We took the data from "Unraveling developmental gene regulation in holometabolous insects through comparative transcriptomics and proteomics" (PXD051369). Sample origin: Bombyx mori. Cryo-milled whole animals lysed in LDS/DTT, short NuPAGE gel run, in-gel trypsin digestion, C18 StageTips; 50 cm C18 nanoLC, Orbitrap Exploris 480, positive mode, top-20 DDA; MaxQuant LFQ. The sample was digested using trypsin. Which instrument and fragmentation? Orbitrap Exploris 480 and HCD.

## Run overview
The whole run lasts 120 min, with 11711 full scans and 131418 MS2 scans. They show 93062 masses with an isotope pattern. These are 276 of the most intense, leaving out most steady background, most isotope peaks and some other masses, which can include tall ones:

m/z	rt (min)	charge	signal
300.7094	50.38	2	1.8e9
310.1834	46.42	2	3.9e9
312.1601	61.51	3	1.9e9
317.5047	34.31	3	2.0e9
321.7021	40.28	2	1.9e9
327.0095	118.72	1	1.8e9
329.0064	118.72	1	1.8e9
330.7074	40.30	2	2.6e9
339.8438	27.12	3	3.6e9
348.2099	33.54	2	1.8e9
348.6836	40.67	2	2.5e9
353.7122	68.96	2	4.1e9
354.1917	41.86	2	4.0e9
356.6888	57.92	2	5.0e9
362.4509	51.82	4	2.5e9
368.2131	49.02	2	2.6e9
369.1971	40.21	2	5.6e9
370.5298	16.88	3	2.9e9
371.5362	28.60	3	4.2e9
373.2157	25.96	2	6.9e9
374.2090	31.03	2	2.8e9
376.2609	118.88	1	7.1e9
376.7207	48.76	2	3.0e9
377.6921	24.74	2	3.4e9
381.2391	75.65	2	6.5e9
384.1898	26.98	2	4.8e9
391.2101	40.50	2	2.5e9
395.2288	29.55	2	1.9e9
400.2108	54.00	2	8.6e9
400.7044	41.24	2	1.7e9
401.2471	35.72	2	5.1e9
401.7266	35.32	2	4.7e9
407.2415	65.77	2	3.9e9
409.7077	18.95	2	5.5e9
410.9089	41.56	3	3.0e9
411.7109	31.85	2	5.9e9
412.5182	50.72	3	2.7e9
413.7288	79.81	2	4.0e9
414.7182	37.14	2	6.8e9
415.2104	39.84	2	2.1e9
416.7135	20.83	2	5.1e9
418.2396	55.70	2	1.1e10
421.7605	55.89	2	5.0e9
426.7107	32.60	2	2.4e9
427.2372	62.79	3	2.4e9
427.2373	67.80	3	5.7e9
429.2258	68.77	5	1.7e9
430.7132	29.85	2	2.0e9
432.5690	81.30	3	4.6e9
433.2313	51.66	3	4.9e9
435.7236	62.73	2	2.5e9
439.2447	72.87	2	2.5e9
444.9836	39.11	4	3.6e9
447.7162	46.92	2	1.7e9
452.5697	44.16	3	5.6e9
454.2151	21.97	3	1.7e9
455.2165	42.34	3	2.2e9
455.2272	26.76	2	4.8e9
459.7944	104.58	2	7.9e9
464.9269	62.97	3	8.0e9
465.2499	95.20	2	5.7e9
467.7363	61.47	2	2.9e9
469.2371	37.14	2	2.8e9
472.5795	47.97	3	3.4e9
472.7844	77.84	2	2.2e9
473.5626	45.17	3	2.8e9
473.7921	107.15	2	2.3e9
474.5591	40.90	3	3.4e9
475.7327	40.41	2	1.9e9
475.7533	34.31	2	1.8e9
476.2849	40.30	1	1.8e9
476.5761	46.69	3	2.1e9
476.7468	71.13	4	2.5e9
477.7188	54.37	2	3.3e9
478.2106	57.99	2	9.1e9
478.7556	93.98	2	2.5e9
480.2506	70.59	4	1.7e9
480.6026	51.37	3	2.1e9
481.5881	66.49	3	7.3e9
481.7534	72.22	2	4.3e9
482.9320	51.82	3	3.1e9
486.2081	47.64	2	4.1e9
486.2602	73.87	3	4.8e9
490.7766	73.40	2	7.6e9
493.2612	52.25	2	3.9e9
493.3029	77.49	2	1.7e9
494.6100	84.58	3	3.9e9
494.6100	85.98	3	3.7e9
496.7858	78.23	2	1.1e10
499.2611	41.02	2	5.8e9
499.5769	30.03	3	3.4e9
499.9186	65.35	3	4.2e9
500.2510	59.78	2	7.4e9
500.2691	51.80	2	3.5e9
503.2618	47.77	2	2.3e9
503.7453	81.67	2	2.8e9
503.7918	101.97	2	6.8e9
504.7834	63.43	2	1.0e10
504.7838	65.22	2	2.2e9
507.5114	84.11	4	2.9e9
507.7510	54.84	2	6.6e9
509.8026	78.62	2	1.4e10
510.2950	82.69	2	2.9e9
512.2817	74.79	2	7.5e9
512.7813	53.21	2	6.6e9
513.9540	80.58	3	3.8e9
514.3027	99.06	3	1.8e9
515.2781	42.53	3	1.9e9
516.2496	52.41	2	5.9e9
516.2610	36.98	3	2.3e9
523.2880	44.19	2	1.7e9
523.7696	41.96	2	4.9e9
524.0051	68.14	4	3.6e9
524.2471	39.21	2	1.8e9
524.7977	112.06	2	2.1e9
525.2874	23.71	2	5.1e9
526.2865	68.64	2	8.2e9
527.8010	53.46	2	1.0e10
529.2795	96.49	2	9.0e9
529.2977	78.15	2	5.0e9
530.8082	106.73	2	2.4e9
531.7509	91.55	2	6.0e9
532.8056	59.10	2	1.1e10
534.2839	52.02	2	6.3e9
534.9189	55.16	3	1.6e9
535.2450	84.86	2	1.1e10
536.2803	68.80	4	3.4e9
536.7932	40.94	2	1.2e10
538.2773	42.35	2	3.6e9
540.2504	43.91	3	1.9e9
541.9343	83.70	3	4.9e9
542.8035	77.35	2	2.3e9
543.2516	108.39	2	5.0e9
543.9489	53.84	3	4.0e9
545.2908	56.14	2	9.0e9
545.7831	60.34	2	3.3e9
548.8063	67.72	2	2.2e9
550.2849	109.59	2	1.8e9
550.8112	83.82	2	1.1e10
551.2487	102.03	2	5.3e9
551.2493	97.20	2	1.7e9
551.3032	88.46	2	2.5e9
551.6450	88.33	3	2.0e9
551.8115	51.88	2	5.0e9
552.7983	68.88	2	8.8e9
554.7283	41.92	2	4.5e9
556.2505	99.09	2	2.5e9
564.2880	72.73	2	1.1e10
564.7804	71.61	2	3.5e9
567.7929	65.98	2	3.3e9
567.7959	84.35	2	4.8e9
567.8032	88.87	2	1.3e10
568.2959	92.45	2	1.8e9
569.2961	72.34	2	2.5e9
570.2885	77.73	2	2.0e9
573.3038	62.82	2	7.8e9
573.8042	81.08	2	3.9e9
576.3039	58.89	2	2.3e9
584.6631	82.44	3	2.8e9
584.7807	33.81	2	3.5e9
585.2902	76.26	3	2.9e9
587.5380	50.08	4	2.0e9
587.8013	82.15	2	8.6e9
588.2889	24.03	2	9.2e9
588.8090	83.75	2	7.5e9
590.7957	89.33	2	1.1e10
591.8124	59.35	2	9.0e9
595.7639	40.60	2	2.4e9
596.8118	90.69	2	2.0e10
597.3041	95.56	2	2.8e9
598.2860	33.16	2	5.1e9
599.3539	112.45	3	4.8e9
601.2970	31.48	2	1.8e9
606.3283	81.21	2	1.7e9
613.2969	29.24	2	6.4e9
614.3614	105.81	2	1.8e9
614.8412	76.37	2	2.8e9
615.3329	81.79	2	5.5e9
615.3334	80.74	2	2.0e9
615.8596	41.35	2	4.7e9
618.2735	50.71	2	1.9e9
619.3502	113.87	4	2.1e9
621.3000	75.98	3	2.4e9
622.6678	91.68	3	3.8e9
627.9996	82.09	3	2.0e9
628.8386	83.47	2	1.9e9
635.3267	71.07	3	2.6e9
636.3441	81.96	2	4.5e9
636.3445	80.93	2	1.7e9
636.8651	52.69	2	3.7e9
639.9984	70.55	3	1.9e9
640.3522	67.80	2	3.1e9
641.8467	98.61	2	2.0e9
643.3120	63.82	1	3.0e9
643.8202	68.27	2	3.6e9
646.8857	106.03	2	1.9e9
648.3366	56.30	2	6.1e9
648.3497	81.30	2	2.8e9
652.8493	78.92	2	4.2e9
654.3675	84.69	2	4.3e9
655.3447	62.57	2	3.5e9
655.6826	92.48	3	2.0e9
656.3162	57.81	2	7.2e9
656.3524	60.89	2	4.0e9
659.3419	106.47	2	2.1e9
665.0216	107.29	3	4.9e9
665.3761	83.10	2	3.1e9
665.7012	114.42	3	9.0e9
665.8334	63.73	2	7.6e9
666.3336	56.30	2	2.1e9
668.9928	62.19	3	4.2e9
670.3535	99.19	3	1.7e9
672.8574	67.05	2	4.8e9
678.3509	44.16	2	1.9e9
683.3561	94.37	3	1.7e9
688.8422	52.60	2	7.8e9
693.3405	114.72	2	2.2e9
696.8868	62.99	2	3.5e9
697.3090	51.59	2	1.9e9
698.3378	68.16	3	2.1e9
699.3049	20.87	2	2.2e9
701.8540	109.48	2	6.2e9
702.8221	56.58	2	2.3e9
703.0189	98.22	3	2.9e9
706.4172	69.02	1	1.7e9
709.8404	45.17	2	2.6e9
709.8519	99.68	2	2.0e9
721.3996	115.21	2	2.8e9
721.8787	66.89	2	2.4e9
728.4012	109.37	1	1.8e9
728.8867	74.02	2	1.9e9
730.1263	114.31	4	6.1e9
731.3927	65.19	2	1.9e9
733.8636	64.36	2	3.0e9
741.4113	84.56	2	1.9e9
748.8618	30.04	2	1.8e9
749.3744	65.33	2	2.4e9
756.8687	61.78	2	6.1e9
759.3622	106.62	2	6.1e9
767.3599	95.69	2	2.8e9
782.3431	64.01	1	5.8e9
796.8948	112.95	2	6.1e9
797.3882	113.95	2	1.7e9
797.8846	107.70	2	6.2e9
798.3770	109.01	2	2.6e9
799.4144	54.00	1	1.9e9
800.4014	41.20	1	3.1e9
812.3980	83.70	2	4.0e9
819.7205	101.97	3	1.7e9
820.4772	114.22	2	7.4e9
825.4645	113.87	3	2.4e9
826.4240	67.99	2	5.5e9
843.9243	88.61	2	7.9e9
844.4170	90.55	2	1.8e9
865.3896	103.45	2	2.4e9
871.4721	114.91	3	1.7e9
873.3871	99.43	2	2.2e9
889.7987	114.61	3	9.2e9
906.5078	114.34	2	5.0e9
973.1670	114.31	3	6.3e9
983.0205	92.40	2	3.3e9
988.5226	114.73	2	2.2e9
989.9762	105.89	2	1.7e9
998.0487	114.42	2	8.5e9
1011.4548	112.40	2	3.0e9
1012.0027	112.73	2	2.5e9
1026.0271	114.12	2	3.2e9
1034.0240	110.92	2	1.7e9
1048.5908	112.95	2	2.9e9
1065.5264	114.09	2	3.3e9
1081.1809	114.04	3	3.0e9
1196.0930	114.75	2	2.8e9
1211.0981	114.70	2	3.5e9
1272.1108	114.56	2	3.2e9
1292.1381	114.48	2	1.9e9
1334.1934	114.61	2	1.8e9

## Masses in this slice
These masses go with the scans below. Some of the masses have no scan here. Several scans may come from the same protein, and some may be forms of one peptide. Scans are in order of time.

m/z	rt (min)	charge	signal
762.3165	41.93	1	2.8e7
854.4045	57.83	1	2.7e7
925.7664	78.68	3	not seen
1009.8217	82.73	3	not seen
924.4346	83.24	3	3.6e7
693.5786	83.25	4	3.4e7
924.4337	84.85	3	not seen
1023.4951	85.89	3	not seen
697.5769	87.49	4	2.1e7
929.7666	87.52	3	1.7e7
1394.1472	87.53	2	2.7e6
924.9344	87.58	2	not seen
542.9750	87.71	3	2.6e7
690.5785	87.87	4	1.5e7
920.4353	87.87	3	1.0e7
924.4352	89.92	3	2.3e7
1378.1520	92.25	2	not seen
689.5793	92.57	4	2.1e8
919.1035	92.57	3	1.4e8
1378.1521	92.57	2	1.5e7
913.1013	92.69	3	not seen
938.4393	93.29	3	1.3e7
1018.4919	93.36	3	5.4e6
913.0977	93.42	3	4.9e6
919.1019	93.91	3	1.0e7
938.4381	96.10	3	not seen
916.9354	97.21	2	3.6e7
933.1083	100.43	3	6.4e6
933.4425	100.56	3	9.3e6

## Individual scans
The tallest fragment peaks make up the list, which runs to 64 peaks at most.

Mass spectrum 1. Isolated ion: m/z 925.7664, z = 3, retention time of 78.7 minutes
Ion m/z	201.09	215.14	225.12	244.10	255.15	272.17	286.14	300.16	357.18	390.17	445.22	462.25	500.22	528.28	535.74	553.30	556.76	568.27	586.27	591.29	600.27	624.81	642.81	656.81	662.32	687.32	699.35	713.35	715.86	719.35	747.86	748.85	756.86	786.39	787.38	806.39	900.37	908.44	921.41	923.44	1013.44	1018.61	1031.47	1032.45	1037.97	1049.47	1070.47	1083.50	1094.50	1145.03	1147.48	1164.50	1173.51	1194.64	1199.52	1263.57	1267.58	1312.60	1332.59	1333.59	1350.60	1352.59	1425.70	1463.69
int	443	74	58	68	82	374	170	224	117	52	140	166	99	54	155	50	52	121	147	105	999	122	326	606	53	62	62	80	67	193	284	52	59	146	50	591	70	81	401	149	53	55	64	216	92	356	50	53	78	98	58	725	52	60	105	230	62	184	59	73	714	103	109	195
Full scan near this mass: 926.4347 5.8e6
Peptide call: AEVYSHVHM(+15.99)ELISVDQDSGAEW(+3.99)PR
Certainty: fairly high, 90%
Other candidates: none found
Protein: Vitellogenin (VG, Q27309)
Peak identities:
272.17 → y2
462.25 → y3
591.29 → y4
719.35 → y6
806.39 → y7
921.41 → y8
1049.47 → y9
1164.50 → y10
1263.57 → y11
1350.60 → y12
1463.69 → y13
201.09 → b2
300.16 → b3
687.32 → b6
786.39 → b7
923.44 → b8
535.74 → b9++
1199.52 → b10
600.27 → b10++
1312.60 → b11
656.81 → b11++
1425.70 → b12
713.35 → b12++
756.86 → b13++
255.15 → y2-NH3
445.22 → y3-NH3
1031.47 → y9-H2O
1032.45 → y9-NH3
1332.59 → y12-H2O
747.86 → b13-H2O++
244.10 → int DQ
1333.59 → y12-H2O iso1

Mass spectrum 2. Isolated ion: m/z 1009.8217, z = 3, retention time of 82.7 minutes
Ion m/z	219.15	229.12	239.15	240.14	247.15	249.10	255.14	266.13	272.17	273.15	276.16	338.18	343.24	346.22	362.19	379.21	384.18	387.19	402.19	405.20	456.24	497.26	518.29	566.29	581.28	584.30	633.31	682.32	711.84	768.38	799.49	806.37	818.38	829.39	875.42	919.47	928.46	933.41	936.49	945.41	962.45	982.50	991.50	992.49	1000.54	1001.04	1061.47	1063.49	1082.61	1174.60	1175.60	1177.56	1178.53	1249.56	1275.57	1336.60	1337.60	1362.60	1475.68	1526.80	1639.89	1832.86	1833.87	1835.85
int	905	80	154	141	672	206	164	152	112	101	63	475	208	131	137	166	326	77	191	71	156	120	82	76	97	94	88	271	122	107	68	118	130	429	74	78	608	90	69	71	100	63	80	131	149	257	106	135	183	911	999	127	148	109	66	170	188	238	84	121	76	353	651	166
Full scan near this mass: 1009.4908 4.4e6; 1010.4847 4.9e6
Peptide call: QKAEVYSHVHMELISVDQDSGAEW(+15.99)PR
Certainty: very low, 35%
Other candidates: another sequence or form (medium, 65%)
Protein: Vitellogenin (VG, Q27309), if the peptide is right
Peak identities:
272.17 → y2
818.38 → y7
933.41 → y8
1061.47 → y9
1275.57 → y11
1362.60 → y12
1475.68 → y13
229.12 → b4++
1177.56 → b21++
456.24 → y3-H2O
239.15 → b2-H2O
240.14 → b2-NH3
711.84 → b12-NH3++
768.38 → b13-NH3++

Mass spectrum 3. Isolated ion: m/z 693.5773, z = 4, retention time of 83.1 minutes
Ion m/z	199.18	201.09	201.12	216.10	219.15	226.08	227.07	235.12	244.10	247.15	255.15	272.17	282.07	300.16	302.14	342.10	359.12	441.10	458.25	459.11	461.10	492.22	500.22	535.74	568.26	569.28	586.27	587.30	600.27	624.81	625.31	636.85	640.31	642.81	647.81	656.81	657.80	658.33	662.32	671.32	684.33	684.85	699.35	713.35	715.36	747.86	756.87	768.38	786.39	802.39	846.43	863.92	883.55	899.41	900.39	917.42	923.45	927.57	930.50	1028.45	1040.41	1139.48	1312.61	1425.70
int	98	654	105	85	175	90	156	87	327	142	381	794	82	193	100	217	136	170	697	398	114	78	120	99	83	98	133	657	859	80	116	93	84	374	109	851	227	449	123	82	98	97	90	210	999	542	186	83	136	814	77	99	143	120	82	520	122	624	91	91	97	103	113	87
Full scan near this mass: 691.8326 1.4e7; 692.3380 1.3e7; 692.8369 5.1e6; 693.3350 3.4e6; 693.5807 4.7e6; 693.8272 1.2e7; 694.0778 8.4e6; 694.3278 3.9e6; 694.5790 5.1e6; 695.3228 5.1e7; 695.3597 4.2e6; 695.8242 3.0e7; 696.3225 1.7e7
Against scan 1, this peptide measures about 4.00 Da lighter. The peaks in common include that scan's b9++, b10++, b11, b11++, b12, b12++, b13++ and y2. Shifted by that mass: that scan's y3 to 458.25, y4 to 587.30, y6 to 715.36, y7 to 802.39, y8 to 917.42.
Peptide call: AEVYSHVHM(+15.99)ELISVDQDSGAEWPR
Certainty: high, 99%
Other candidates: none found
Protein: Vitellogenin (VG, Q27309)
Peak identities:
272.17 → y2
458.25 → y3
587.30 → y4
658.33 → y5
715.36 → y6
802.39 → y7
917.42 → y8
201.09 → b2
300.16 → b3
786.39 → b7
923.45 → b8
535.74 → b9++
600.27 → b10++
1312.61 → b11
656.81 → b11++
1425.70 → b12
713.35 → b12++
756.87 → b13++
863.92 → b15++
255.15 → y2-NH3
569.28 → y4-H2O
899.41 → y8-H2O
900.39 → y8-NH3
1028.45 → y9-NH3
768.38 → b7-H2O
747.86 → b13-H2O++
201.12 → int IS
216.10 → int SGA
244.10 → int DQ
302.14 → int SVD
359.12 → int DQD

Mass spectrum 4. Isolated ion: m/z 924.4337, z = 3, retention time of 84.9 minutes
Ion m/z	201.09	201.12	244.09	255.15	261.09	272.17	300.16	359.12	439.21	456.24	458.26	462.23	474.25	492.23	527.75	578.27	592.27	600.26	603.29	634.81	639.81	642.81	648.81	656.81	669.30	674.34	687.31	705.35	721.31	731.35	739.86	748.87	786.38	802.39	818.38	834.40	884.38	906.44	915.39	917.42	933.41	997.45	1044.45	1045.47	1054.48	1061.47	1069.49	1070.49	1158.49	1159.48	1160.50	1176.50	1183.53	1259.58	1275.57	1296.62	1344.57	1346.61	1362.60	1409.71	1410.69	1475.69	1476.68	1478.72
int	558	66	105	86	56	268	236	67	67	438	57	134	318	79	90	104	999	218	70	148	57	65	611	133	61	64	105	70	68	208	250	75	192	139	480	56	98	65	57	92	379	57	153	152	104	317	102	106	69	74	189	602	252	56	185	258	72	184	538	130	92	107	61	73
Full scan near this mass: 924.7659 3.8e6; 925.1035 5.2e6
The same neutral mass as scan 3, in a different charge state, but 2 min later. A modification may sit on another residue here, which would move the fragments between the two sites. Shared peaks include that scan's b2, b3, b7 and y2.
Peptide call: AEVYSHVHMELISVDQDSGAEW(+15.99)PR
Certainty: high, 99%
Other candidates: none found
Protein: Vitellogenin (VG, Q27309)
Peak identities:
272.17 → y2
474.25 → y3
603.29 → y4
674.34 → y5
731.35 → y6
818.38 → y7
933.41 → y8
1061.47 → y9
1176.50 → y10
1275.57 → y11
1362.60 → y12
1475.69 → y13
201.09 → b2
300.16 → b3
687.31 → b6
786.38 → b7
462.23 → b8++
1054.48 → b9
527.75 → b9++
1183.53 → b10
592.27 → b10++
1296.62 → b11
648.81 → b11++
1409.71 → b12
705.35 → b12++
748.87 → b13++
255.15 → y2-NH3
456.24 → y3-H2O
1044.45 → y9-NH3
1158.49 → y10-H2O
1159.48 → y10-NH3
669.30 → b6-H2O
639.81 → b11-H2O++
1478.72 → b13-H2O
739.86 → b13-H2O++
201.12 → int IS
244.09 → int DQ
261.09 → int ME
359.12 → int DQD

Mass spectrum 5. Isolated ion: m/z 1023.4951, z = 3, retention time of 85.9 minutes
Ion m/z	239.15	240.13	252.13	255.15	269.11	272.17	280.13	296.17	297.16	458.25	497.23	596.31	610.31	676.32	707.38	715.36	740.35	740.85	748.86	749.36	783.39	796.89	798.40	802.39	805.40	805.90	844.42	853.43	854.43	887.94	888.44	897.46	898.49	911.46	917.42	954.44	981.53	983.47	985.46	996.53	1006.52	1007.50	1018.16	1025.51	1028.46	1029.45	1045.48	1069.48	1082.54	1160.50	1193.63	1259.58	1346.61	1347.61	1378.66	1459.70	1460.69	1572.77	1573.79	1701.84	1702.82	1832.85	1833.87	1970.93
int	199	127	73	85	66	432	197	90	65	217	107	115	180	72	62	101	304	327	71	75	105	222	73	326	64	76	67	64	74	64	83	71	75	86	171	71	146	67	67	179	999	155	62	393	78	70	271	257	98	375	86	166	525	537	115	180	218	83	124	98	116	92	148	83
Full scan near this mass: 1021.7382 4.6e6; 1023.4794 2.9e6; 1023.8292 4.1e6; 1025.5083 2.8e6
Compared with scan 3, the neutral mass is about 297.18 Da heavier. Recurring here: scan 3's y2, y3, y6, y7 and y8. Moved by the same mass, divided by the ion's charge: scan 3's b10++ to 748.86 (b12++ here), b11++ to 805.40 (b13++ here).
Peptide call: QK(+57.02)AEVYSHVHMELISVDQDSGAEWPR
Certainty: medium, 65%
Other candidates: another sequence or form (very low, 35%)
Protein: Vitellogenin (VG, Q27309), if the peptide is right
Peak identities:
272.17 → y2
458.25 → y3
715.36 → y6
802.39 → y7
917.42 → y8
1045.48 → y9
1160.50 → y10
1259.58 → y11
1346.61 → y12
1459.70 → y13
1572.77 → y14
1832.85 → y16
985.46 → y17++
748.86 → b12++
805.40 → b13++
255.15 → y2-NH3
296.17 → b2-H2O
297.16 → b2-NH3
497.23 → b4-NH3
596.31 → b5-NH3
983.47 → b8-NH3
1082.54 → b9-NH3
610.31 → b10-NH3++
740.35 → b12-NH3++
796.89 → b13-NH3++
853.43 → b14-NH3++
269.11 → int HM
740.85 → b12-NH3++ iso1
749.36 → b12++ iso1
805.90 → b13++ iso1
1347.61 → y12 iso1
1460.69 → y13 iso1
1833.87 → y16 iso1

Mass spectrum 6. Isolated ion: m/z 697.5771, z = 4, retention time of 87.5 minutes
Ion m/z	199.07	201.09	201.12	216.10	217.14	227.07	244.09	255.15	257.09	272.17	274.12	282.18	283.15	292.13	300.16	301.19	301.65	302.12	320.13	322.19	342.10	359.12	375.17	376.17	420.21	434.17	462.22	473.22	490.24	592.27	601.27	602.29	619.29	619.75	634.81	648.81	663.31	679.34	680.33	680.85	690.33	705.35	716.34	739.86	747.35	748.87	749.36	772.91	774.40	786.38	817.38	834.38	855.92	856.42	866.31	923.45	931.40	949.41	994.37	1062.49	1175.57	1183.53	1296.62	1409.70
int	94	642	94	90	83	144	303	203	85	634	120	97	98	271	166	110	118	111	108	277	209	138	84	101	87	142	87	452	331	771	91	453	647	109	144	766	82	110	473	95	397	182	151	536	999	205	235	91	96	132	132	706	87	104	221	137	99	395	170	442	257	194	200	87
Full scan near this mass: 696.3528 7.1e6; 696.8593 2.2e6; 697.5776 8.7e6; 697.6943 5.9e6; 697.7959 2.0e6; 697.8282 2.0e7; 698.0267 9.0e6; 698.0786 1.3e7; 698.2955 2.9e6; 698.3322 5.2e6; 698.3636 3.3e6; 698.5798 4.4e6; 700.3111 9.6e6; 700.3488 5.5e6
Against scan 3, this peptide measures about 16.00 Da heavier. Recurring here: scan 3's b2, b3, b7, b8 and y2.
Peptide call: AEVYSHVHMELISVDQDSGAEW(+31.99)PR
Certainty: fairly high, 90%
Other candidates: none found
Protein: Vitellogenin (VG, Q27309)
Peak identities:
272.17 → y2
490.24 → y3
619.29 → y4
690.33 → y5
747.35 → y6
834.38 → y7
949.41 → y8
201.09 → b2
300.16 → b3
786.38 → b7
923.45 → b8
462.22 → b8++
1183.53 → b10
592.27 → b10++
1296.62 → b11
648.81 → b11++
1409.70 → b12
705.35 → b12++
748.87 → b13++
855.92 → b15++
255.15 → y2-NH3
473.22 → y3-NH3
601.27 → y4-H2O
931.40 → y8-H2O
739.86 → b13-H2O++
201.12 → int IS
216.10 → int SGA
244.09 → int DQ
359.12 → int DQD
856.42 → b15++ iso1

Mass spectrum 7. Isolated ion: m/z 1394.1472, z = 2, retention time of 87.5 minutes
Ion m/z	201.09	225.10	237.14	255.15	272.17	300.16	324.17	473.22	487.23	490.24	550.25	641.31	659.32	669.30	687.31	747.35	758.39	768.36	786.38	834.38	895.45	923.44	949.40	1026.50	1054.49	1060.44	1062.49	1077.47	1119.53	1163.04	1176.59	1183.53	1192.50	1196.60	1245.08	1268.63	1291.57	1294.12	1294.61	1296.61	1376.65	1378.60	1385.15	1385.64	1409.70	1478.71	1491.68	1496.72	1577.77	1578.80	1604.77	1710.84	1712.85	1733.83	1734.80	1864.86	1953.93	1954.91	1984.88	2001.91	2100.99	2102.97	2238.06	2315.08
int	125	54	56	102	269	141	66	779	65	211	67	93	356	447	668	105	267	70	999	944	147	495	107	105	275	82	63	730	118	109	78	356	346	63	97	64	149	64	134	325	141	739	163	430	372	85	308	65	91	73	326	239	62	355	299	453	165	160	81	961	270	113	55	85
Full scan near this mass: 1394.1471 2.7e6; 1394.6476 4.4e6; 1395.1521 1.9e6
Same neutral mass as scan 6, at another charge and at about the same time. Recurring here: scan 6's b10, b11, b12, y2, y3, y6, y7 and y8.
Peptide call: AEVYSHVHMELISVDQDSGAEW(+31.99)PR
Certainty: fairly high, 90%
Other candidates: none found
Protein: Vitellogenin (VG, Q27309)
Peak identities:
272.17 → y2
490.24 → y3
747.35 → y6
834.38 → y7
949.40 → y8
1077.47 → y9
1192.50 → y10
1291.57 → y11
1378.60 → y12
1491.68 → y13
1604.77 → y14
1733.83 → y15
1864.86 → y16
2001.91 → y17
2100.99 → y18
2238.06 → y19
1119.53 → y19++
1163.04 → y20++
1294.12 → y22++
201.09 → b2
300.16 → b3
550.25 → b5
687.31 → b6
786.38 → b7
923.44 → b8
1054.49 → b9
1183.53 → b10
1296.61 → b11
1409.70 → b12
1496.72 → b13
1710.84 → b15
1953.93 → b17
255.15 → y2-NH3
473.22 → y3-NH3
1060.44 → y9-NH3
1984.88 → y17-NH3
669.30 → b6-H2O
768.36 → b7-H2O
1478.71 → b13-H2O
1577.77 → b14-H2O
659.32 → a6
758.39 → a7
895.45 → a8
1026.50 → a9
1385.15 → parent-H2O++
1385.64 → parent-NH3++
225.10 → int SH
237.14 → int HV
324.17 → int SHV
487.23 → int VYSH

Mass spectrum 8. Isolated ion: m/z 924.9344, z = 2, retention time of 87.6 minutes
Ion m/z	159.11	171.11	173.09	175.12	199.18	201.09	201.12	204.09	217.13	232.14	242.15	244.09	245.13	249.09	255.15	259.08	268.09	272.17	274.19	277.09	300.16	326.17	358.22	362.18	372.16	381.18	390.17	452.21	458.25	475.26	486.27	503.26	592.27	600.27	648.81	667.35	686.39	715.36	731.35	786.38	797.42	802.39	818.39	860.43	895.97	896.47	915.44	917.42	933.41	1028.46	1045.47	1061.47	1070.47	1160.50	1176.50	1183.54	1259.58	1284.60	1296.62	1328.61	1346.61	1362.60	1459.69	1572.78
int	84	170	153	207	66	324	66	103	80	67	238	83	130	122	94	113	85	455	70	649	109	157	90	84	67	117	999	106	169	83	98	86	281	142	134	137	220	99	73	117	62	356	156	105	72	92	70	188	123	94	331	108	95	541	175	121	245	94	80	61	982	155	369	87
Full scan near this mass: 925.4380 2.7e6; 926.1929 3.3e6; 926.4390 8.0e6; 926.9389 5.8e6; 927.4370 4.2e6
Relative to scan 3, the neutral mass is about 922.43 Da lighter. The peaks in common include scan 3's y2, y3, y6, y7 and y8. Moved by the same mass: scan 3's b11 to 390.17 (b3 here).
Peptide call: M(+15.99)ELISVDQDSGAEWPR
Certainty: high, 99%
Other candidates: none found
Protein: Vitellogenin (VG, Q27309)
Peak identities:
175.12 → y1
272.17 → y2
458.25 → y3
715.36 → y6
802.39 → y7
917.42 → y8
1045.47 → y9
1160.50 → y10
1259.58 → y11
1346.61 → y12
1459.69 → y13
1572.78 → y14
277.09 → b2
390.17 → b3
503.26 → b4
255.15 → y2-NH3
259.08 → b2-H2O
326.17 → b3-CH4SO
372.16 → b3-H2O
249.09 → a2
362.18 → a3
475.26 → a4
173.09 → int AE-CO
201.09 → int AE
201.12 → int IS
244.09 → int DQ

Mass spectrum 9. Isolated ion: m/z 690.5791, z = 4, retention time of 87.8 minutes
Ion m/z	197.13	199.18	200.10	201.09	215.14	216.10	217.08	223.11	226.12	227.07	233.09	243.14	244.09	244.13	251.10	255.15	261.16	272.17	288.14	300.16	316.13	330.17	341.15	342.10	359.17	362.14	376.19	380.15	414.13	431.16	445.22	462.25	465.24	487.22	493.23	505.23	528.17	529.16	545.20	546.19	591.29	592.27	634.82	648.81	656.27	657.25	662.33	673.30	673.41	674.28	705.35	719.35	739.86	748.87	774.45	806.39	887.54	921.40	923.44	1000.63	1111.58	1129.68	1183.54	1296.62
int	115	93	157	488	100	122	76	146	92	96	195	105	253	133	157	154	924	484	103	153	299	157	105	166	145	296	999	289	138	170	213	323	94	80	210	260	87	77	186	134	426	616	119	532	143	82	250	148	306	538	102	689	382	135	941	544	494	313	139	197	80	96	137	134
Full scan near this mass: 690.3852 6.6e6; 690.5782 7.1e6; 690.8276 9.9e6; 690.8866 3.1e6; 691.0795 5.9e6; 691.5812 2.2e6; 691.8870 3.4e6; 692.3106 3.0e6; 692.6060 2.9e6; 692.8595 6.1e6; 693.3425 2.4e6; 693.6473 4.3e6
Compared with scan 1, the neutral mass is about 15.99 Da lighter. The peaks in common include that scan's b2, b3, b8, y2, y3, y4, y6 and y7. Moved by the same mass, divided by the ion's charge: scan 1's b10++ to 592.27, b11 to 1296.62, b11++ to 648.81, b12++ to 705.35, b13++ to 748.87.
Peptide call: AEVYSHVHMELISVDQDSGAEW(+3.99)PR
Certainty: fairly high, 90%
Other candidates: none found
Protein: Vitellogenin (VG, Q27309)
Peak identities:
272.17 → y2
462.25 → y3
591.29 → y4
662.33 → y5
719.35 → y6
806.39 → y7
201.09 → b2
300.16 → b3
923.44 → b8
592.27 → b10++
1296.62 → b11
648.81 → b11++
705.35 → b12++
748.87 → b13++
255.15 → y2-NH3
445.22 → y3-NH3
739.86 → b13-H2O++
216.10 → int SGA

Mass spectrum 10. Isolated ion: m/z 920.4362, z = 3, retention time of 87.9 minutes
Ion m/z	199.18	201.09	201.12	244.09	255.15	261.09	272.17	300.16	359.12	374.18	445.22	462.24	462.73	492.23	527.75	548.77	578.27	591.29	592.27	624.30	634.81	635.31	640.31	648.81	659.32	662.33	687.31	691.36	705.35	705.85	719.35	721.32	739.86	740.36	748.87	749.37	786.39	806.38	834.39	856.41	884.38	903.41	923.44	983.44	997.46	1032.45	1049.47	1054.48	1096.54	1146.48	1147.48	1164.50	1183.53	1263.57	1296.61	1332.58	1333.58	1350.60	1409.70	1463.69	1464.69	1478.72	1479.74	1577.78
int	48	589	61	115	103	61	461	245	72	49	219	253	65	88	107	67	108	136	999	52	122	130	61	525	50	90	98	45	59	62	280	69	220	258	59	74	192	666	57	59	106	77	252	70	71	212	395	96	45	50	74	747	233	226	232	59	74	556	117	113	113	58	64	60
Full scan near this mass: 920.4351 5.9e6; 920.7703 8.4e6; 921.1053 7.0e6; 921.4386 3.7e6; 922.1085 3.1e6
Same neutral mass as scan 9, at another charge and at about the same time. Recurring here: scan 9's b11++, b12++, b13++, y2, y4, y5, y6 and y7.
Peptide call: AEVYSHVHMELISVDQDSGAEW(+3.99)PR
Certainty: fairly high, 90%
Other candidates: none found
Protein: Vitellogenin (VG, Q27309)
Peak identities:
272.17 → y2
591.29 → y4
662.33 → y5
719.35 → y6
806.38 → y7
1049.47 → y9
1164.50 → y10
1263.57 → y11
1350.60 → y12
1463.69 → y13
201.09 → b2
300.16 → b3
687.31 → b6
786.39 → b7
923.44 → b8
1054.48 → b9
527.75 → b9++
1183.53 → b10
592.27 → b10++
1296.61 → b11
648.81 → b11++
1409.70 → b12
705.35 → b12++
748.87 → b13++
255.15 → y2-NH3
445.22 → y3-NH3
1032.45 → y9-NH3
1146.48 → y10-H2O
1147.48 → y10-NH3
1332.58 → y12-H2O
1333.58 → y12-NH3
1478.72 → b13-H2O
739.86 → b13-H2O++
1577.78 → b14-H2O
659.32 → a6
201.12 → int IS
244.09 → int DQ
261.09 → int ME
359.12 → int DQD
374.18 → int MEL
705.85 → b12++ iso1
740.36 → b13-H2O++ iso1
749.37 → b13++ iso1
1464.69 → y13 iso1

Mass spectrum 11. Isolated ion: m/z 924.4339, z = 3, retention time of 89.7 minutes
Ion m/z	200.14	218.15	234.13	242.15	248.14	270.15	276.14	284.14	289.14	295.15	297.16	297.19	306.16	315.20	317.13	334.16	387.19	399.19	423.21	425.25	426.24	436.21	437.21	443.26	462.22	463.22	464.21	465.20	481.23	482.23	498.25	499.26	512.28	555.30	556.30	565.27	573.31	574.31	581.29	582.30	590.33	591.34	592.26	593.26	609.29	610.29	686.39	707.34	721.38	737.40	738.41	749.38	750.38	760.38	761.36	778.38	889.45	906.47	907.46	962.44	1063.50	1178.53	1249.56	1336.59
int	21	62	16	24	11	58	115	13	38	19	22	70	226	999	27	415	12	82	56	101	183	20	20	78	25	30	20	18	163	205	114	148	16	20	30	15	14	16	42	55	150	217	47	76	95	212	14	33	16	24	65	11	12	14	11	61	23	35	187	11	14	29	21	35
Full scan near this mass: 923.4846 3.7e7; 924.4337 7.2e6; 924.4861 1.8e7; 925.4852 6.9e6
Peptide call: none found

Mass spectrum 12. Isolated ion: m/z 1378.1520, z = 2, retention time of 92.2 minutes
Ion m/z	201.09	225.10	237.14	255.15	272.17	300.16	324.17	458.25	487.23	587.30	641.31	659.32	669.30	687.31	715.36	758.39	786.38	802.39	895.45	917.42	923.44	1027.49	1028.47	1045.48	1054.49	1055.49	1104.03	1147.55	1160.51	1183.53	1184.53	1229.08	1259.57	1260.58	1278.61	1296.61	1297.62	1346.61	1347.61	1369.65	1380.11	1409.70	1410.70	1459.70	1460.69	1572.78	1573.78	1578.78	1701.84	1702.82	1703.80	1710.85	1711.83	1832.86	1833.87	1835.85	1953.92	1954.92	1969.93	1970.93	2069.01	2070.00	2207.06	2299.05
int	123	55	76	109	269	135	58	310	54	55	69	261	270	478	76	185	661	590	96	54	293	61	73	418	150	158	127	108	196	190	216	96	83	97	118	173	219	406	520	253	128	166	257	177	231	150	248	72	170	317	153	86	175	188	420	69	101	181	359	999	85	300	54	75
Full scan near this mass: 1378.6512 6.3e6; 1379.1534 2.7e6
Against scan 10, the neutral mass is about 4.00 Da lighter. Shared peaks include that scan's b6, b7, b8, b9, b10, b11, b12 and y2. Moved by the same mass: that scan's y4 to 587.30, y6 to 715.36, y7 to 802.39, y9 to 1045.48, y10 to 1160.51.
Peptide call: AEVYSHVHMELISVDQDSGAEWPR
Certainty: high, 99%
Other candidates: none found
Protein: Vitellogenin (VG, Q27309)
Peak identities:
272.17 → y2
458.25 → y3
587.30 → y4
715.36 → y6
802.39 → y7
917.42 → y8
1045.48 → y9
1160.51 → y10
1259.57 → y11
1346.61 → y12
1459.70 → y13
1572.78 → y14
1832.86 → y16
1969.93 → y17
2069.01 → y18
201.09 → b2
300.16 → b3
687.31 → b6
786.38 → b7
923.44 → b8
1054.49 → b9
1183.53 → b10
1296.61 → b11
1409.70 → b12
1953.92 → b17
255.15 → y2-NH3
641.31 → y5-NH3
669.30 → b6-H2O
1278.61 → b11-H2O
659.32 → a6
758.39 → a7
895.45 → a8
225.10 → int SH
237.14 → int HV
324.17 → int SHV
487.23 → int VYSH
1055.49 → b9 iso1
1184.53 → b10 iso1
1260.58 → y11 iso1
1297.62 → b11 iso1
1347.61 → y12 iso1
1410.70 → b12 iso1
1460.69 → y13 iso1
1573.78 → y14 iso1
1954.92 → b17 iso1

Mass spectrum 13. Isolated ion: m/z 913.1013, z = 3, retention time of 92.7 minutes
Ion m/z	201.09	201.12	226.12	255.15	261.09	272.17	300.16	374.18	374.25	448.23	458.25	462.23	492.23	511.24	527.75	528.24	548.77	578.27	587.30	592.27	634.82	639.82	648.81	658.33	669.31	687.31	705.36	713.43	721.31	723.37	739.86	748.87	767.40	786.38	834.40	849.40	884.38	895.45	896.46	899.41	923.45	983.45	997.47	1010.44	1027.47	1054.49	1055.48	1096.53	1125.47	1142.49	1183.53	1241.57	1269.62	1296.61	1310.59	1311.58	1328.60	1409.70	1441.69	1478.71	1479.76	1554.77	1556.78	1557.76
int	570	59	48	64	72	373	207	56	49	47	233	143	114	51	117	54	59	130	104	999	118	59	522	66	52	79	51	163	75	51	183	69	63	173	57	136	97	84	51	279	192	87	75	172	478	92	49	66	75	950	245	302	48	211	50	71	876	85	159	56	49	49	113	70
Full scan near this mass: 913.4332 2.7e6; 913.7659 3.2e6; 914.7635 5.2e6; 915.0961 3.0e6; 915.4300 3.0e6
Relative to scan 12, this peptide measures about 18.01 Da lighter. The peaks in common include that scan's b8, b9, b10, b11, b12, y2, y3 and y4. Shifted by that mass: scan 12's y8 to 899.41, y9 to 1027.47, y10 to 1142.49, y11 to 1241.57, y12 to 1328.60.
Peptide call: AEVYSHVHMELISVDQD(-18.01)SGAEWPR
Certainty: low, 55%
Other candidates: AEVYSHVHMELISVDQDS(-18.01)GAEWPR (very low, 30%)
Localization is not certain.
Protein: Vitellogenin (VG, Q27309)
Peak identities under the best match:
272.17 → y2
458.25 → y3
587.30 → y4
658.33 → y5
899.41 → y8
1027.47 → y9
1142.49 → y10
1241.57 → y11
1328.60 → y12
1441.69 → y13
1554.77 → y14
201.09 → b2
300.16 → b3
687.31 → b6
786.38 → b7
923.45 → b8
462.23 → b8++
1054.49 → b9
527.75 → b9++
1183.53 → b10
592.27 → b10++
1296.61 → b11
648.81 → b11++
1409.70 → b12
705.36 → b12++
748.87 → b13++
255.15 → y2-NH3
1010.44 → y9-NH3
1125.47 → y10-NH3
1310.59 → y12-H2O
1311.58 → y12-NH3
739.86 → b13-H2O++
895.45 → a8
201.12 → int IS
261.09 → int ME
374.18 → int MEL
511.24 → int HMEL

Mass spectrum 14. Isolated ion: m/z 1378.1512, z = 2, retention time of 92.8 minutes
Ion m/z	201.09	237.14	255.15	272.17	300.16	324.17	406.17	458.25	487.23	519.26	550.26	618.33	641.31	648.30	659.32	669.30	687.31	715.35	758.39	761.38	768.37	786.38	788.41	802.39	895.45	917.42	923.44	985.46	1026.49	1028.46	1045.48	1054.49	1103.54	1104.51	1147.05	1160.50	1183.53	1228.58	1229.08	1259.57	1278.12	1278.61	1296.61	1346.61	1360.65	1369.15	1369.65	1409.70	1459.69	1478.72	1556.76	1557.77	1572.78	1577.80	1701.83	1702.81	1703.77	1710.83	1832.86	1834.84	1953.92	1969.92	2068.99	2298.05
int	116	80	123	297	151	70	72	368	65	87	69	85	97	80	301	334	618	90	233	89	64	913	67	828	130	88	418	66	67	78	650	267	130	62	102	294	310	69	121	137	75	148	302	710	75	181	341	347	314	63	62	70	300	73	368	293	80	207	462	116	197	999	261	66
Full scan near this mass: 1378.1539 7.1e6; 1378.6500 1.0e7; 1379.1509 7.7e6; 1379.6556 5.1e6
Same precursor as scan 12. Recurring here: scan 12's y10, y11, y12, y13, y14, y16, y17 and y18.
Peptide call: AEVYSHVHMELISVDQDSGAEWPR
Certainty: high, 99%
Other candidates: none found
Protein: Vitellogenin (VG, Q27309)
Peak identities:
272.17 → y2
458.25 → y3
715.35 → y6
802.39 → y7
917.42 → y8
1045.48 → y9
1160.50 → y10
1259.57 → y11
1346.61 → y12
1459.69 → y13
1572.78 → y14
1701.83 → y15
1832.86 → y16
1969.92 → y17
985.46 → y17++
2068.99 → y18
1103.54 → y19++
1147.05 → y20++
1228.58 → y21++
1278.12 → y22++
201.09 → b2
300.16 → b3
550.26 → b5
687.31 → b6
786.38 → b7
923.44 → b8
1054.49 → b9
1183.53 → b10
1296.61 → b11
1409.70 → b12
1710.83 → b15
1953.92 → b17
2298.05 → b21
255.15 → y2-NH3
641.31 → y5-NH3
1028.46 → y9-NH3
1026.49 → y18-NH3++
669.30 → b6-H2O
768.37 → b7-H2O
1278.61 → b11-H2O
1478.72 → b13-H2O
1577.80 → b14-H2O
659.32 → a6
758.39 → a7
895.45 → a8
1369.15 → parent-H2O++
1369.65 → parent-NH3++
237.14 → int HV
324.17 → int SHV
487.23 → int VYSH
1229.08 → y21++ iso1

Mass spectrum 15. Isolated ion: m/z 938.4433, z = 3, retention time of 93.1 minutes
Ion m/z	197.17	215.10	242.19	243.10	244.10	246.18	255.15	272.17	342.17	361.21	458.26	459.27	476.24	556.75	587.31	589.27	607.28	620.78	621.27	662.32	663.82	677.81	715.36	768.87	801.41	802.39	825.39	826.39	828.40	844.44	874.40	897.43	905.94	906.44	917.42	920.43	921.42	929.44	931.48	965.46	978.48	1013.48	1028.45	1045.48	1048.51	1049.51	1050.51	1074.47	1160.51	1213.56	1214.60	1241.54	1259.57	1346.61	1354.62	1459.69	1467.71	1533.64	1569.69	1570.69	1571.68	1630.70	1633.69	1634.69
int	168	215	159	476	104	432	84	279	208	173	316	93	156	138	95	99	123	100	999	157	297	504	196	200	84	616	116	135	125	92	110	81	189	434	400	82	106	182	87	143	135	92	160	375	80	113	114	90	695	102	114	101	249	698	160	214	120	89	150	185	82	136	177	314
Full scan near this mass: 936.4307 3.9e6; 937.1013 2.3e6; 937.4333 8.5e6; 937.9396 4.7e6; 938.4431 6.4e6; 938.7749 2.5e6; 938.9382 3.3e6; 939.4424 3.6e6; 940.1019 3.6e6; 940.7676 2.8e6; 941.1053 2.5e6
Against scan 3, this peptide measures about 42.03 Da heavier. The peaks in common include that scan's y2, y3, y6, y7 and y8. Moved by the same mass, divided by the ion's charge: scan 3's b7 to 828.40, b8 to 965.46, b9++ to 556.75, b10++ to 621.27, b11 to 1354.62.
Peptide call: (+42.01)-AEVYSHVHM(+15.99)ELISVDQDSGAEWPR
Certainty: medium, 80%
Other candidates: another sequence or form (very low, 20%)
Protein: Vitellogenin (VG, Q27309), if the peptide is right
Peak identities:
272.17 → y2
458.26 → y3
715.36 → y6
802.39 → y7
917.42 → y8
1045.48 → y9
1160.51 → y10
1259.57 → y11
1346.61 → y12
1459.69 → y13
243.10 → b2
342.17 → b3
828.40 → b7
965.46 → b8
556.75 → b9++
1241.54 → b10
621.27 → b10++
1354.62 → b11
677.81 → b11++
1467.71 → b12
255.15 → y2-NH3
1028.45 → y9-NH3
768.87 → b13-H2O++
215.10 → a2

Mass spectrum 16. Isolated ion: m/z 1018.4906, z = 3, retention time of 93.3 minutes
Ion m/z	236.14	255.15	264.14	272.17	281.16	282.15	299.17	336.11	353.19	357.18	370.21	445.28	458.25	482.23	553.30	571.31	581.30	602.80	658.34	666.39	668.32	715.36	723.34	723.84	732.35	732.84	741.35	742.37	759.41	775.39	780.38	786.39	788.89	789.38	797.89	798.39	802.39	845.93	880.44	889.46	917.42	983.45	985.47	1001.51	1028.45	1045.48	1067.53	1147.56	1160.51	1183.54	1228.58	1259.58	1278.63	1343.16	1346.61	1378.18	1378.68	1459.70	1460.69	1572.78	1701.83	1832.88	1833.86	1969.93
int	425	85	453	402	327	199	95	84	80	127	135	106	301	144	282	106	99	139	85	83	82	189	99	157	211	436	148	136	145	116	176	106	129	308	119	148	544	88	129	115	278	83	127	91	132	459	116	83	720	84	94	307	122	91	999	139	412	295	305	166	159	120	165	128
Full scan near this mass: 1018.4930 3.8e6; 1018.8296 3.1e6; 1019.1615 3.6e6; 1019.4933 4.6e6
Relative to scan 12, the neutral mass is about 298.16 Da heavier. Recurring here: scan 12's y9, y10, y11, y12, y13, y14, y16 and y17.
Peptide call: (+42.01)-QKAEVYSHVHMELISVDQDSGAEWPR
Certainty: medium, 70%
Other candidates: QK(+42.01)AEVYSHVHMELISVDQDSGAEWPR (very low, 15%); another sequence or form (very low, 15%)
Localization is not certain.
Protein: Vitellogenin (VG, Q27309)
Peak identities under the best match:
272.17 → y2
458.25 → y3
658.34 → y5
715.36 → y6
802.39 → y7
917.42 → y8
1045.48 → y9
1160.51 → y10
1259.58 → y11
1346.61 → y12
1459.70 → y13
1572.78 → y14
1701.83 → y15
1832.88 → y16
1969.93 → y17
1228.58 → y21++
299.17 → b2
370.21 → b3
741.35 → b12++
797.89 → b13++
255.15 → y2-NH3
1028.45 → y9-NH3
281.16 → b2-H2O
282.15 → b2-NH3
353.19 → b3-NH3
482.23 → b4-NH3
581.30 → b5-NH3
1067.53 → b9-NH3
602.80 → b10-NH3++
668.32 → b11-NH3++
732.35 → b12-H2O++
732.84 → b12-NH3++
788.89 → b13-H2O++
789.38 → b13-NH3++
845.93 → b14-NH3++
798.39 → b13++ iso1
1460.69 → y13 iso1

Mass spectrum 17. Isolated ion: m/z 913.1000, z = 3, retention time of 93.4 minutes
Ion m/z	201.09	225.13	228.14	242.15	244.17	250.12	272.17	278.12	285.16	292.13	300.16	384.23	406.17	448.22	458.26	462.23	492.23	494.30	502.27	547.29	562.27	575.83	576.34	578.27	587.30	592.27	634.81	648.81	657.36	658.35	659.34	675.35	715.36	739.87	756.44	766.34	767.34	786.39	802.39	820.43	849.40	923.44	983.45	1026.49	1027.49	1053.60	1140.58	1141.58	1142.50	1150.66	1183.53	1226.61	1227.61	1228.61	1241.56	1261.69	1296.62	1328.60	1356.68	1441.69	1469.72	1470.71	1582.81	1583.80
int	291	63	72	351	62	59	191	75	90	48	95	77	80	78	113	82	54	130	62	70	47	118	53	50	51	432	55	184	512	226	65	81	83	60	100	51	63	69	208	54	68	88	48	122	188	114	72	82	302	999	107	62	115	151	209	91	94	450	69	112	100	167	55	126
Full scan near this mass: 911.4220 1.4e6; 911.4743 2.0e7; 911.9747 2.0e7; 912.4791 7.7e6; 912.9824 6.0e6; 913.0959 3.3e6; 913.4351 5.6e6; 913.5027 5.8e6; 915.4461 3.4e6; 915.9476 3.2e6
Peptide call: AEVYSHVHMELISVD(-18.01)QDSGAEWPR
Certainty: low, 45%
Other candidates: AEVYSHVHMELISVDQD(-18.01)SGAEWPR (low, 45%)
Localization is not certain.
Protein: Vitellogenin (VG, Q27309)
Peak identities under the best match:
272.17 → y2
458.26 → y3
587.30 → y4
715.36 → y6
802.39 → y7
1142.50 → y10
1241.56 → y11
1328.60 → y12
1441.69 → y13
201.09 → b2
300.16 → b3
786.39 → b7
923.44 → b8
462.23 → b8++
1183.53 → b10
592.27 → b10++
1296.62 → b11
648.81 → b11++
739.87 → b13-H2O++

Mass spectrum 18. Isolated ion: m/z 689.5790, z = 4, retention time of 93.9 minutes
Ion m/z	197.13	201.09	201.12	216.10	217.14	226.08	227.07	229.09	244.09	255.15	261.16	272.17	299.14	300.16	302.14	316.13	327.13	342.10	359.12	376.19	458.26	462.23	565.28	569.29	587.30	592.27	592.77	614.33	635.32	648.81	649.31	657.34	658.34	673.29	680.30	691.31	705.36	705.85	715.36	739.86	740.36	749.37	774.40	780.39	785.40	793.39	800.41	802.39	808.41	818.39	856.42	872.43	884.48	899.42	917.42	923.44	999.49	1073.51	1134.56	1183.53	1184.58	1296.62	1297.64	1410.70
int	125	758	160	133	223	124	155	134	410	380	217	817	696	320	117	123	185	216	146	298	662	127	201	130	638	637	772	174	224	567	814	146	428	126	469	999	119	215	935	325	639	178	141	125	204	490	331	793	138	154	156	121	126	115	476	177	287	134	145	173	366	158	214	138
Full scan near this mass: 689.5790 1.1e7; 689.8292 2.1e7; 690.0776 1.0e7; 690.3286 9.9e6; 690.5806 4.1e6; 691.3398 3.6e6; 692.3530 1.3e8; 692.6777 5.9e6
Same neutral mass as scan 14, at another charge. Shared peaks include scan 14's b8, b10, b11, y2, y3, y6, y7 and y8.
Peptide call: AEVYSHVHMELISVDQDSGAEWPR
Certainty: high, 99%
Other candidates: none found
Protein: Vitellogenin (VG, Q27309)
Peak identities:
272.17 → y2
458.26 → y3
587.30 → y4
658.34 → y5
715.36 → y6
802.39 → y7
917.42 → y8
201.09 → b2
300.16 → b3
923.44 → b8
462.23 → b8++
1183.53 → b10
592.27 → b10++
1296.62 → b11
648.81 → b11++
705.36 → b12++
255.15 → y2-NH3
569.29 → y4-H2O
739.86 → b13-H2O++
201.12 → int IS
216.10 → int SGA
244.09 → int DQ
302.14 → int SVD
359.12 → int DQD
592.77 → b10++ iso1
649.31 → b11++ iso1

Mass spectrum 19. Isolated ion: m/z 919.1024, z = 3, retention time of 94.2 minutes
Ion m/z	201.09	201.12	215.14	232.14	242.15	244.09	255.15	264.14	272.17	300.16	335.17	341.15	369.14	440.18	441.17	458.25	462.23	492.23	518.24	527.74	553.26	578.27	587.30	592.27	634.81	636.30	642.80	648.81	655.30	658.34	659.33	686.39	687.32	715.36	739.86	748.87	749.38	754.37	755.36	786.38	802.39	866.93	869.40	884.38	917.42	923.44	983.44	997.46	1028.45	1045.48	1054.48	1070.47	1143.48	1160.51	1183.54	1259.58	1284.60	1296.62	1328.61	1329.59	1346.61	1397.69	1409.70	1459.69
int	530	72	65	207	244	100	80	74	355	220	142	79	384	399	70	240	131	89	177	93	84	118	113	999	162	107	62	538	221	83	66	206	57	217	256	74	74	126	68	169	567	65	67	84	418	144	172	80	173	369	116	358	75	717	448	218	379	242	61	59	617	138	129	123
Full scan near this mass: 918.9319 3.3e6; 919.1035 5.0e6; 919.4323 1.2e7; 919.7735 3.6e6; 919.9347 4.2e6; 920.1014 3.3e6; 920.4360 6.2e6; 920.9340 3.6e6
The same neutral mass as scan 18, in a different charge state and at about the same time. The peaks in common include that scan's b11++, y2, y3, y4, y5, y6, y7 and y8.
Peptide call: AEVYSHVHMELISVDQDSGAEWPR
Certainty: high, 99%
Other candidates: none found
Protein: Vitellogenin (VG, Q27309)
Peak identities:
272.17 → y2
458.25 → y3
587.30 → y4
658.34 → y5
715.36 → y6
802.39 → y7
917.42 → y8
1045.48 → y9
1160.51 → y10
1259.58 → y11
1346.61 → y12
1459.69 → y13
201.09 → b2
300.16 → b3
687.32 → b6
786.38 → b7
923.44 → b8
462.23 → b8++
1054.48 → b9
527.74 → b9++
592.27 → b10++
1296.62 → b11
648.81 → b11++
1409.70 → b12
748.87 → b13++
255.15 → y2-NH3
1028.45 → y9-NH3
1143.48 → y10-NH3
1328.61 → y12-H2O
1329.59 → y12-NH3
739.86 → b13-H2O++
201.12 → int IS
244.09 → int DQ

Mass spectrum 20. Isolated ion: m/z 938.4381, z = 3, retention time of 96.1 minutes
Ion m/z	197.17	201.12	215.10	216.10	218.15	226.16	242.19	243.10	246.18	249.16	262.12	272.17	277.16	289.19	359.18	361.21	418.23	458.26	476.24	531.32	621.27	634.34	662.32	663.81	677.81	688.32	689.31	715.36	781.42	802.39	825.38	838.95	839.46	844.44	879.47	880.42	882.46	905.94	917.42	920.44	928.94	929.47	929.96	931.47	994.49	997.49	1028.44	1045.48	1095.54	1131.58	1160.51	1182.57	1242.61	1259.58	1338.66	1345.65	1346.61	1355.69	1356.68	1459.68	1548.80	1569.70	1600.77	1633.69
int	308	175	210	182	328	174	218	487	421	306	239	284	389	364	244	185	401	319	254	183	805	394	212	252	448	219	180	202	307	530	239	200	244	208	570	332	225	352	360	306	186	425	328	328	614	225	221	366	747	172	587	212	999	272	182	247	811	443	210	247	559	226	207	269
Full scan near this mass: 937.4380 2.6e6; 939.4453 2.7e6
Against scan 3, the neutral mass is about 42.01 Da heavier. The peaks in common include that scan's y2, y3, y6, y7 and y8. Moved by the same mass, divided by the ion's charge: scan 3's b2 to 243.10, b10++ to 621.27, b11++ to 677.81.
Peptide call: (+42.01)-AEVYSHVHM(+15.99)ELISVDQDSGAEWPR
Certainty: low, 60%
Other candidates: (+42.01)-AEVYSH(+15.99)VHMELISVDQDSGAEWPR (very low, 5%); (+42.01)-AEVYSHVH(+15.99)MELISVDQDSGAEWPR (very low, 5%); another sequence or form (very low, 30%)
Localization is not certain.
Protein: Vitellogenin (VG, Q27309), if the peptide is right
Peak identities under the best match:
272.17 → y2
458.26 → y3
715.36 → y6
802.39 → y7
917.42 → y8
1045.48 → y9
1160.51 → y10
1259.58 → y11
1346.61 → y12
1459.68 → y13
243.10 → b2
621.27 → b10++
677.81 → b11++
1028.44 → y9-NH3
215.10 → a2
216.10 → int SGA

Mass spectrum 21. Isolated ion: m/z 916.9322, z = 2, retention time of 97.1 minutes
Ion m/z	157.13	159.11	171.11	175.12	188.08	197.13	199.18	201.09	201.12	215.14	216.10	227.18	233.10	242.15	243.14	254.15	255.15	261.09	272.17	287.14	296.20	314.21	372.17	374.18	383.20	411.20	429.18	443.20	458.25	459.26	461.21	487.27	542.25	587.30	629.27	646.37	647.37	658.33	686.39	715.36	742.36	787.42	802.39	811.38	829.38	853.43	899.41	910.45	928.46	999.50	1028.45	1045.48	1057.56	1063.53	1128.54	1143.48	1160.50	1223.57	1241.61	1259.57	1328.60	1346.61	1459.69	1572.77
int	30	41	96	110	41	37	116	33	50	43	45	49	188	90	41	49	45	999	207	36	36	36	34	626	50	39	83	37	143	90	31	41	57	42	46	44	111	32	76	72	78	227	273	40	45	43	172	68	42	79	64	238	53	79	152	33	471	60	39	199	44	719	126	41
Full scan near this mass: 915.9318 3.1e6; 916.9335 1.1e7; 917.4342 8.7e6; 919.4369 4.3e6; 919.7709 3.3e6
Relative to scan 8, the neutral mass is about 16.00 Da lighter. Recurring here: scan 8's y6, y7, y9, y10, y11, y12, y13 and y14. Shifted by that mass: scan 8's b3 to 374.18.
Peptide call: MELISVDQDSGAEWPR
Certainty: high, 99%
Other candidates: none found
Protein: Vitellogenin (VG, Q27309)
Peak identities:
175.12 → y1
272.17 → y2
458.25 → y3
587.30 → y4
658.33 → y5
715.36 → y6
802.39 → y7
1045.48 → y9
1160.50 → y10
1259.57 → y11
1346.61 → y12
1459.69 → y13
1572.77 → y14
261.09 → b2
374.18 → b3
487.27 → b4
255.15 → y2-NH3
1028.45 → y9-NH3
1143.48 → y10-NH3
1328.60 → y12-H2O
233.10 → a2
459.26 → a4
199.18 → int LI-CO
201.09 → int AE
201.12 → int IS
215.14 → int EL-CO
216.10 → int SGA
227.18 → int LI
243.14 → int EL
296.20 → int LIS-H2O
314.21 → int LIS

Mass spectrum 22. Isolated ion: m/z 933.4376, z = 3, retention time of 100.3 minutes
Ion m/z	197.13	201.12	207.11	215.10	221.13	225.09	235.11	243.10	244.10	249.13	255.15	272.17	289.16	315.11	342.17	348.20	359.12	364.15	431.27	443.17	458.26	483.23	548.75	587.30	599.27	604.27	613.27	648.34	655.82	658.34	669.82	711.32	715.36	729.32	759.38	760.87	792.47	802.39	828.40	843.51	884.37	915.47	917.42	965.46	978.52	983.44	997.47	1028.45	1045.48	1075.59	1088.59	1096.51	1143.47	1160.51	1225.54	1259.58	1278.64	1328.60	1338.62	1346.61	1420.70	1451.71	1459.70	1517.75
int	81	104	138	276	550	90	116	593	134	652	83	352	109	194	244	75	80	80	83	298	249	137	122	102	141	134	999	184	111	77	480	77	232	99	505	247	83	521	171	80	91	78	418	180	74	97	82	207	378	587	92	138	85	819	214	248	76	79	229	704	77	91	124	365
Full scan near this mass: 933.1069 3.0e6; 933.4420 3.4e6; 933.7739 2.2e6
Compared with scan 12, this peptide measures about 43.00 Da heavier. The peaks in common include scan 12's y6, y7, y8, y9, y10, y11, y12 and y13. Shifted by that mass: that scan's b2 to 244.10.
Peptide call: (+43.01)-AEVYSHVHMELISVDQDSGAEWPR
Certainty: fairly high, 85%
Other candidates: another sequence or form (very low, 15%)
Protein: Vitellogenin (VG, Q27309)
Peak identities:
272.17 → y2
458.26 → y3
587.30 → y4
658.34 → y5
715.36 → y6
802.39 → y7
917.42 → y8
1045.48 → y9
1160.51 → y10
1259.58 → y11
1346.61 → y12
1459.70 → y13
244.10 → b2
255.15 → y2-NH3
1028.45 → y9-NH3
1143.47 → y10-NH3
1328.60 → y12-H2O

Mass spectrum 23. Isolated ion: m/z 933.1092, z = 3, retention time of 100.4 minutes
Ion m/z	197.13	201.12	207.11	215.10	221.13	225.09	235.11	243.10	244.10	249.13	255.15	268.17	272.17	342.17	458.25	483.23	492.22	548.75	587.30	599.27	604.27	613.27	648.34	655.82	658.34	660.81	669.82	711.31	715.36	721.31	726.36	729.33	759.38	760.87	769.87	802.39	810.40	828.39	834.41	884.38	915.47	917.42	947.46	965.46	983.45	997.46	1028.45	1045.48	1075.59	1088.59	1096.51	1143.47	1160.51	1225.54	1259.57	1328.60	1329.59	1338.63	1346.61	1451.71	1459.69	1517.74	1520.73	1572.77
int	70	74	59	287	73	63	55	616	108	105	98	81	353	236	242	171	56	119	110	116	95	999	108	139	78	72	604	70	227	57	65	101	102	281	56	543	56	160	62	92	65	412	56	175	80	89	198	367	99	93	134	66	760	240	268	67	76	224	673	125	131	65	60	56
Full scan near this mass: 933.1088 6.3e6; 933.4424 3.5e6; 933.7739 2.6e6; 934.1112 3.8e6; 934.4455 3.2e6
Against scan 12, the neutral mass is about 42.02 Da heavier. Shared peaks include scan 12's y7, y8, y9, y10, y11, y12, y13 and y14. Moved by the same mass: scan 12's b2 to 243.10, b3 to 342.17, b6 to 729.33, b7 to 828.39, b8 to 965.46.
Peptide call: (+42.01)-AEVYSHVHMELISVDQDSGAEWPR
Certainty: fairly high, 85%
Other candidates: another sequence or form (very low, 15%)
Protein: Vitellogenin (VG, Q27309)
Peak identities:
272.17 → y2
458.25 → y3
587.30 → y4
658.34 → y5
715.36 → y6
802.39 → y7
917.42 → y8
1045.48 → y9
1160.51 → y10
1259.57 → y11
1346.61 → y12
1459.69 → y13
1572.77 → y14
243.10 → b2
342.17 → b3
729.33 → b6
828.39 → b7
965.46 → b8
483.23 → b8++
548.75 → b9++
1225.54 → b10
613.27 → b10++
1338.63 → b11
669.82 → b11++
1451.71 → b12
726.36 → b12++
769.87 → b13++
255.15 → y2-NH3
1028.45 → y9-NH3
1143.47 → y10-NH3
1328.60 → y12-H2O
1329.59 → y12-NH3
225.09 → b2-H2O
711.31 → b6-H2O
604.27 → b10-H2O++
660.81 → b11-H2O++
1520.73 → b13-H2O
760.87 → b13-H2O++
810.40 → b14-H2O++
215.10 → a2
201.12 → int IS
244.10 → int DQ

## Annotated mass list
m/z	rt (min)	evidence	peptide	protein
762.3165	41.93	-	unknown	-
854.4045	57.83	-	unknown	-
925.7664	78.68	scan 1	AEVYSHVHM(+15.99)ELISVDQDSGAEW(+3.99)PR	VG
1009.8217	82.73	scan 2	QKAEVYSHVHMELISVDQDSGAEW(+15.99)PR (only a guess)	VG, if the peptide is right
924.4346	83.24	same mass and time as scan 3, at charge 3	AEVYSHVHM(+15.99)ELISVDQDSGAEWPR	VG
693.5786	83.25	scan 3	AEVYSHVHM(+15.99)ELISVDQDSGAEWPR	VG
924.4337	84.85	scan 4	AEVYSHVHMELISVDQDSGAEW(+15.99)PR	VG
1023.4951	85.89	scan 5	QK(+57.02)AEVYSHVHMELISVDQDSGAEWPR (uncertain)	VG, if the peptide is right
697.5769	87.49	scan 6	AEVYSHVHMELISVDQDSGAEW(+31.99)PR	VG
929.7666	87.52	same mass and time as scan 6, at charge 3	AEVYSHVHMELISVDQDSGAEW(+31.99)PR	VG
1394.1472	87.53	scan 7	AEVYSHVHMELISVDQDSGAEW(+31.99)PR	VG
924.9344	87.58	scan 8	M(+15.99)ELISVDQDSGAEWPR	VG
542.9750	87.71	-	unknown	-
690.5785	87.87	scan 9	AEVYSHVHMELISVDQDSGAEW(+3.99)PR	VG
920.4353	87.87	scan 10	AEVYSHVHMELISVDQDSGAEW(+3.99)PR	VG
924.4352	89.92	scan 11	unknown	-
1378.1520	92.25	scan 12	AEVYSHVHMELISVDQDSGAEWPR	VG
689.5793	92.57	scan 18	AEVYSHVHMELISVDQDSGAEWPR	VG
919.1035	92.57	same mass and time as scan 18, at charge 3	AEVYSHVHMELISVDQDSGAEWPR	VG
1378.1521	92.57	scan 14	AEVYSHVHMELISVDQDSGAEWPR	VG
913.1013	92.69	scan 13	AEVYSHVHMELISVDQD(-18.01)SGAEWPR (site uncertain)	VG
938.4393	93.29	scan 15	(+42.01)-AEVYSHVHM(+15.99)ELISVDQDSGAEWPR (uncertain)	VG, if the peptide is right
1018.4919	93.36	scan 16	(+42.01)-QKAEVYSHVHMELISVDQDSGAEWPR (site uncertain)	VG
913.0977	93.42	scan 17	AEVYSHVHMELISVD(-18.01)QDSGAEWPR (site uncertain)	VG
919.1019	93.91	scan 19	AEVYSHVHMELISVDQDSGAEWPR	VG
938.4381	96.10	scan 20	(+42.01)-AEVYSHVHM(+15.99)ELISVDQDSGAEWPR (uncertain)	VG, if the peptide is right
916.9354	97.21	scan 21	MELISVDQDSGAEWPR	VG
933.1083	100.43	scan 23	(+42.01)-AEVYSHVHMELISVDQDSGAEWPR	VG
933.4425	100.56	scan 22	(+43.01)-AEVYSHVHMELISVDQDSGAEWPR	VG

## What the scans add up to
- Scans 1, 3, 4, 6, 7, 8, 9, 10, 12, 13, 14, 16, 17, 18, 19, 21, 22 and 23: 3 peptides of Vitellogenin (VG, Q27309). These scans cover residues 286-311 of its 1782 residues. Scans 2, 5, 15 and 20 may belong here too.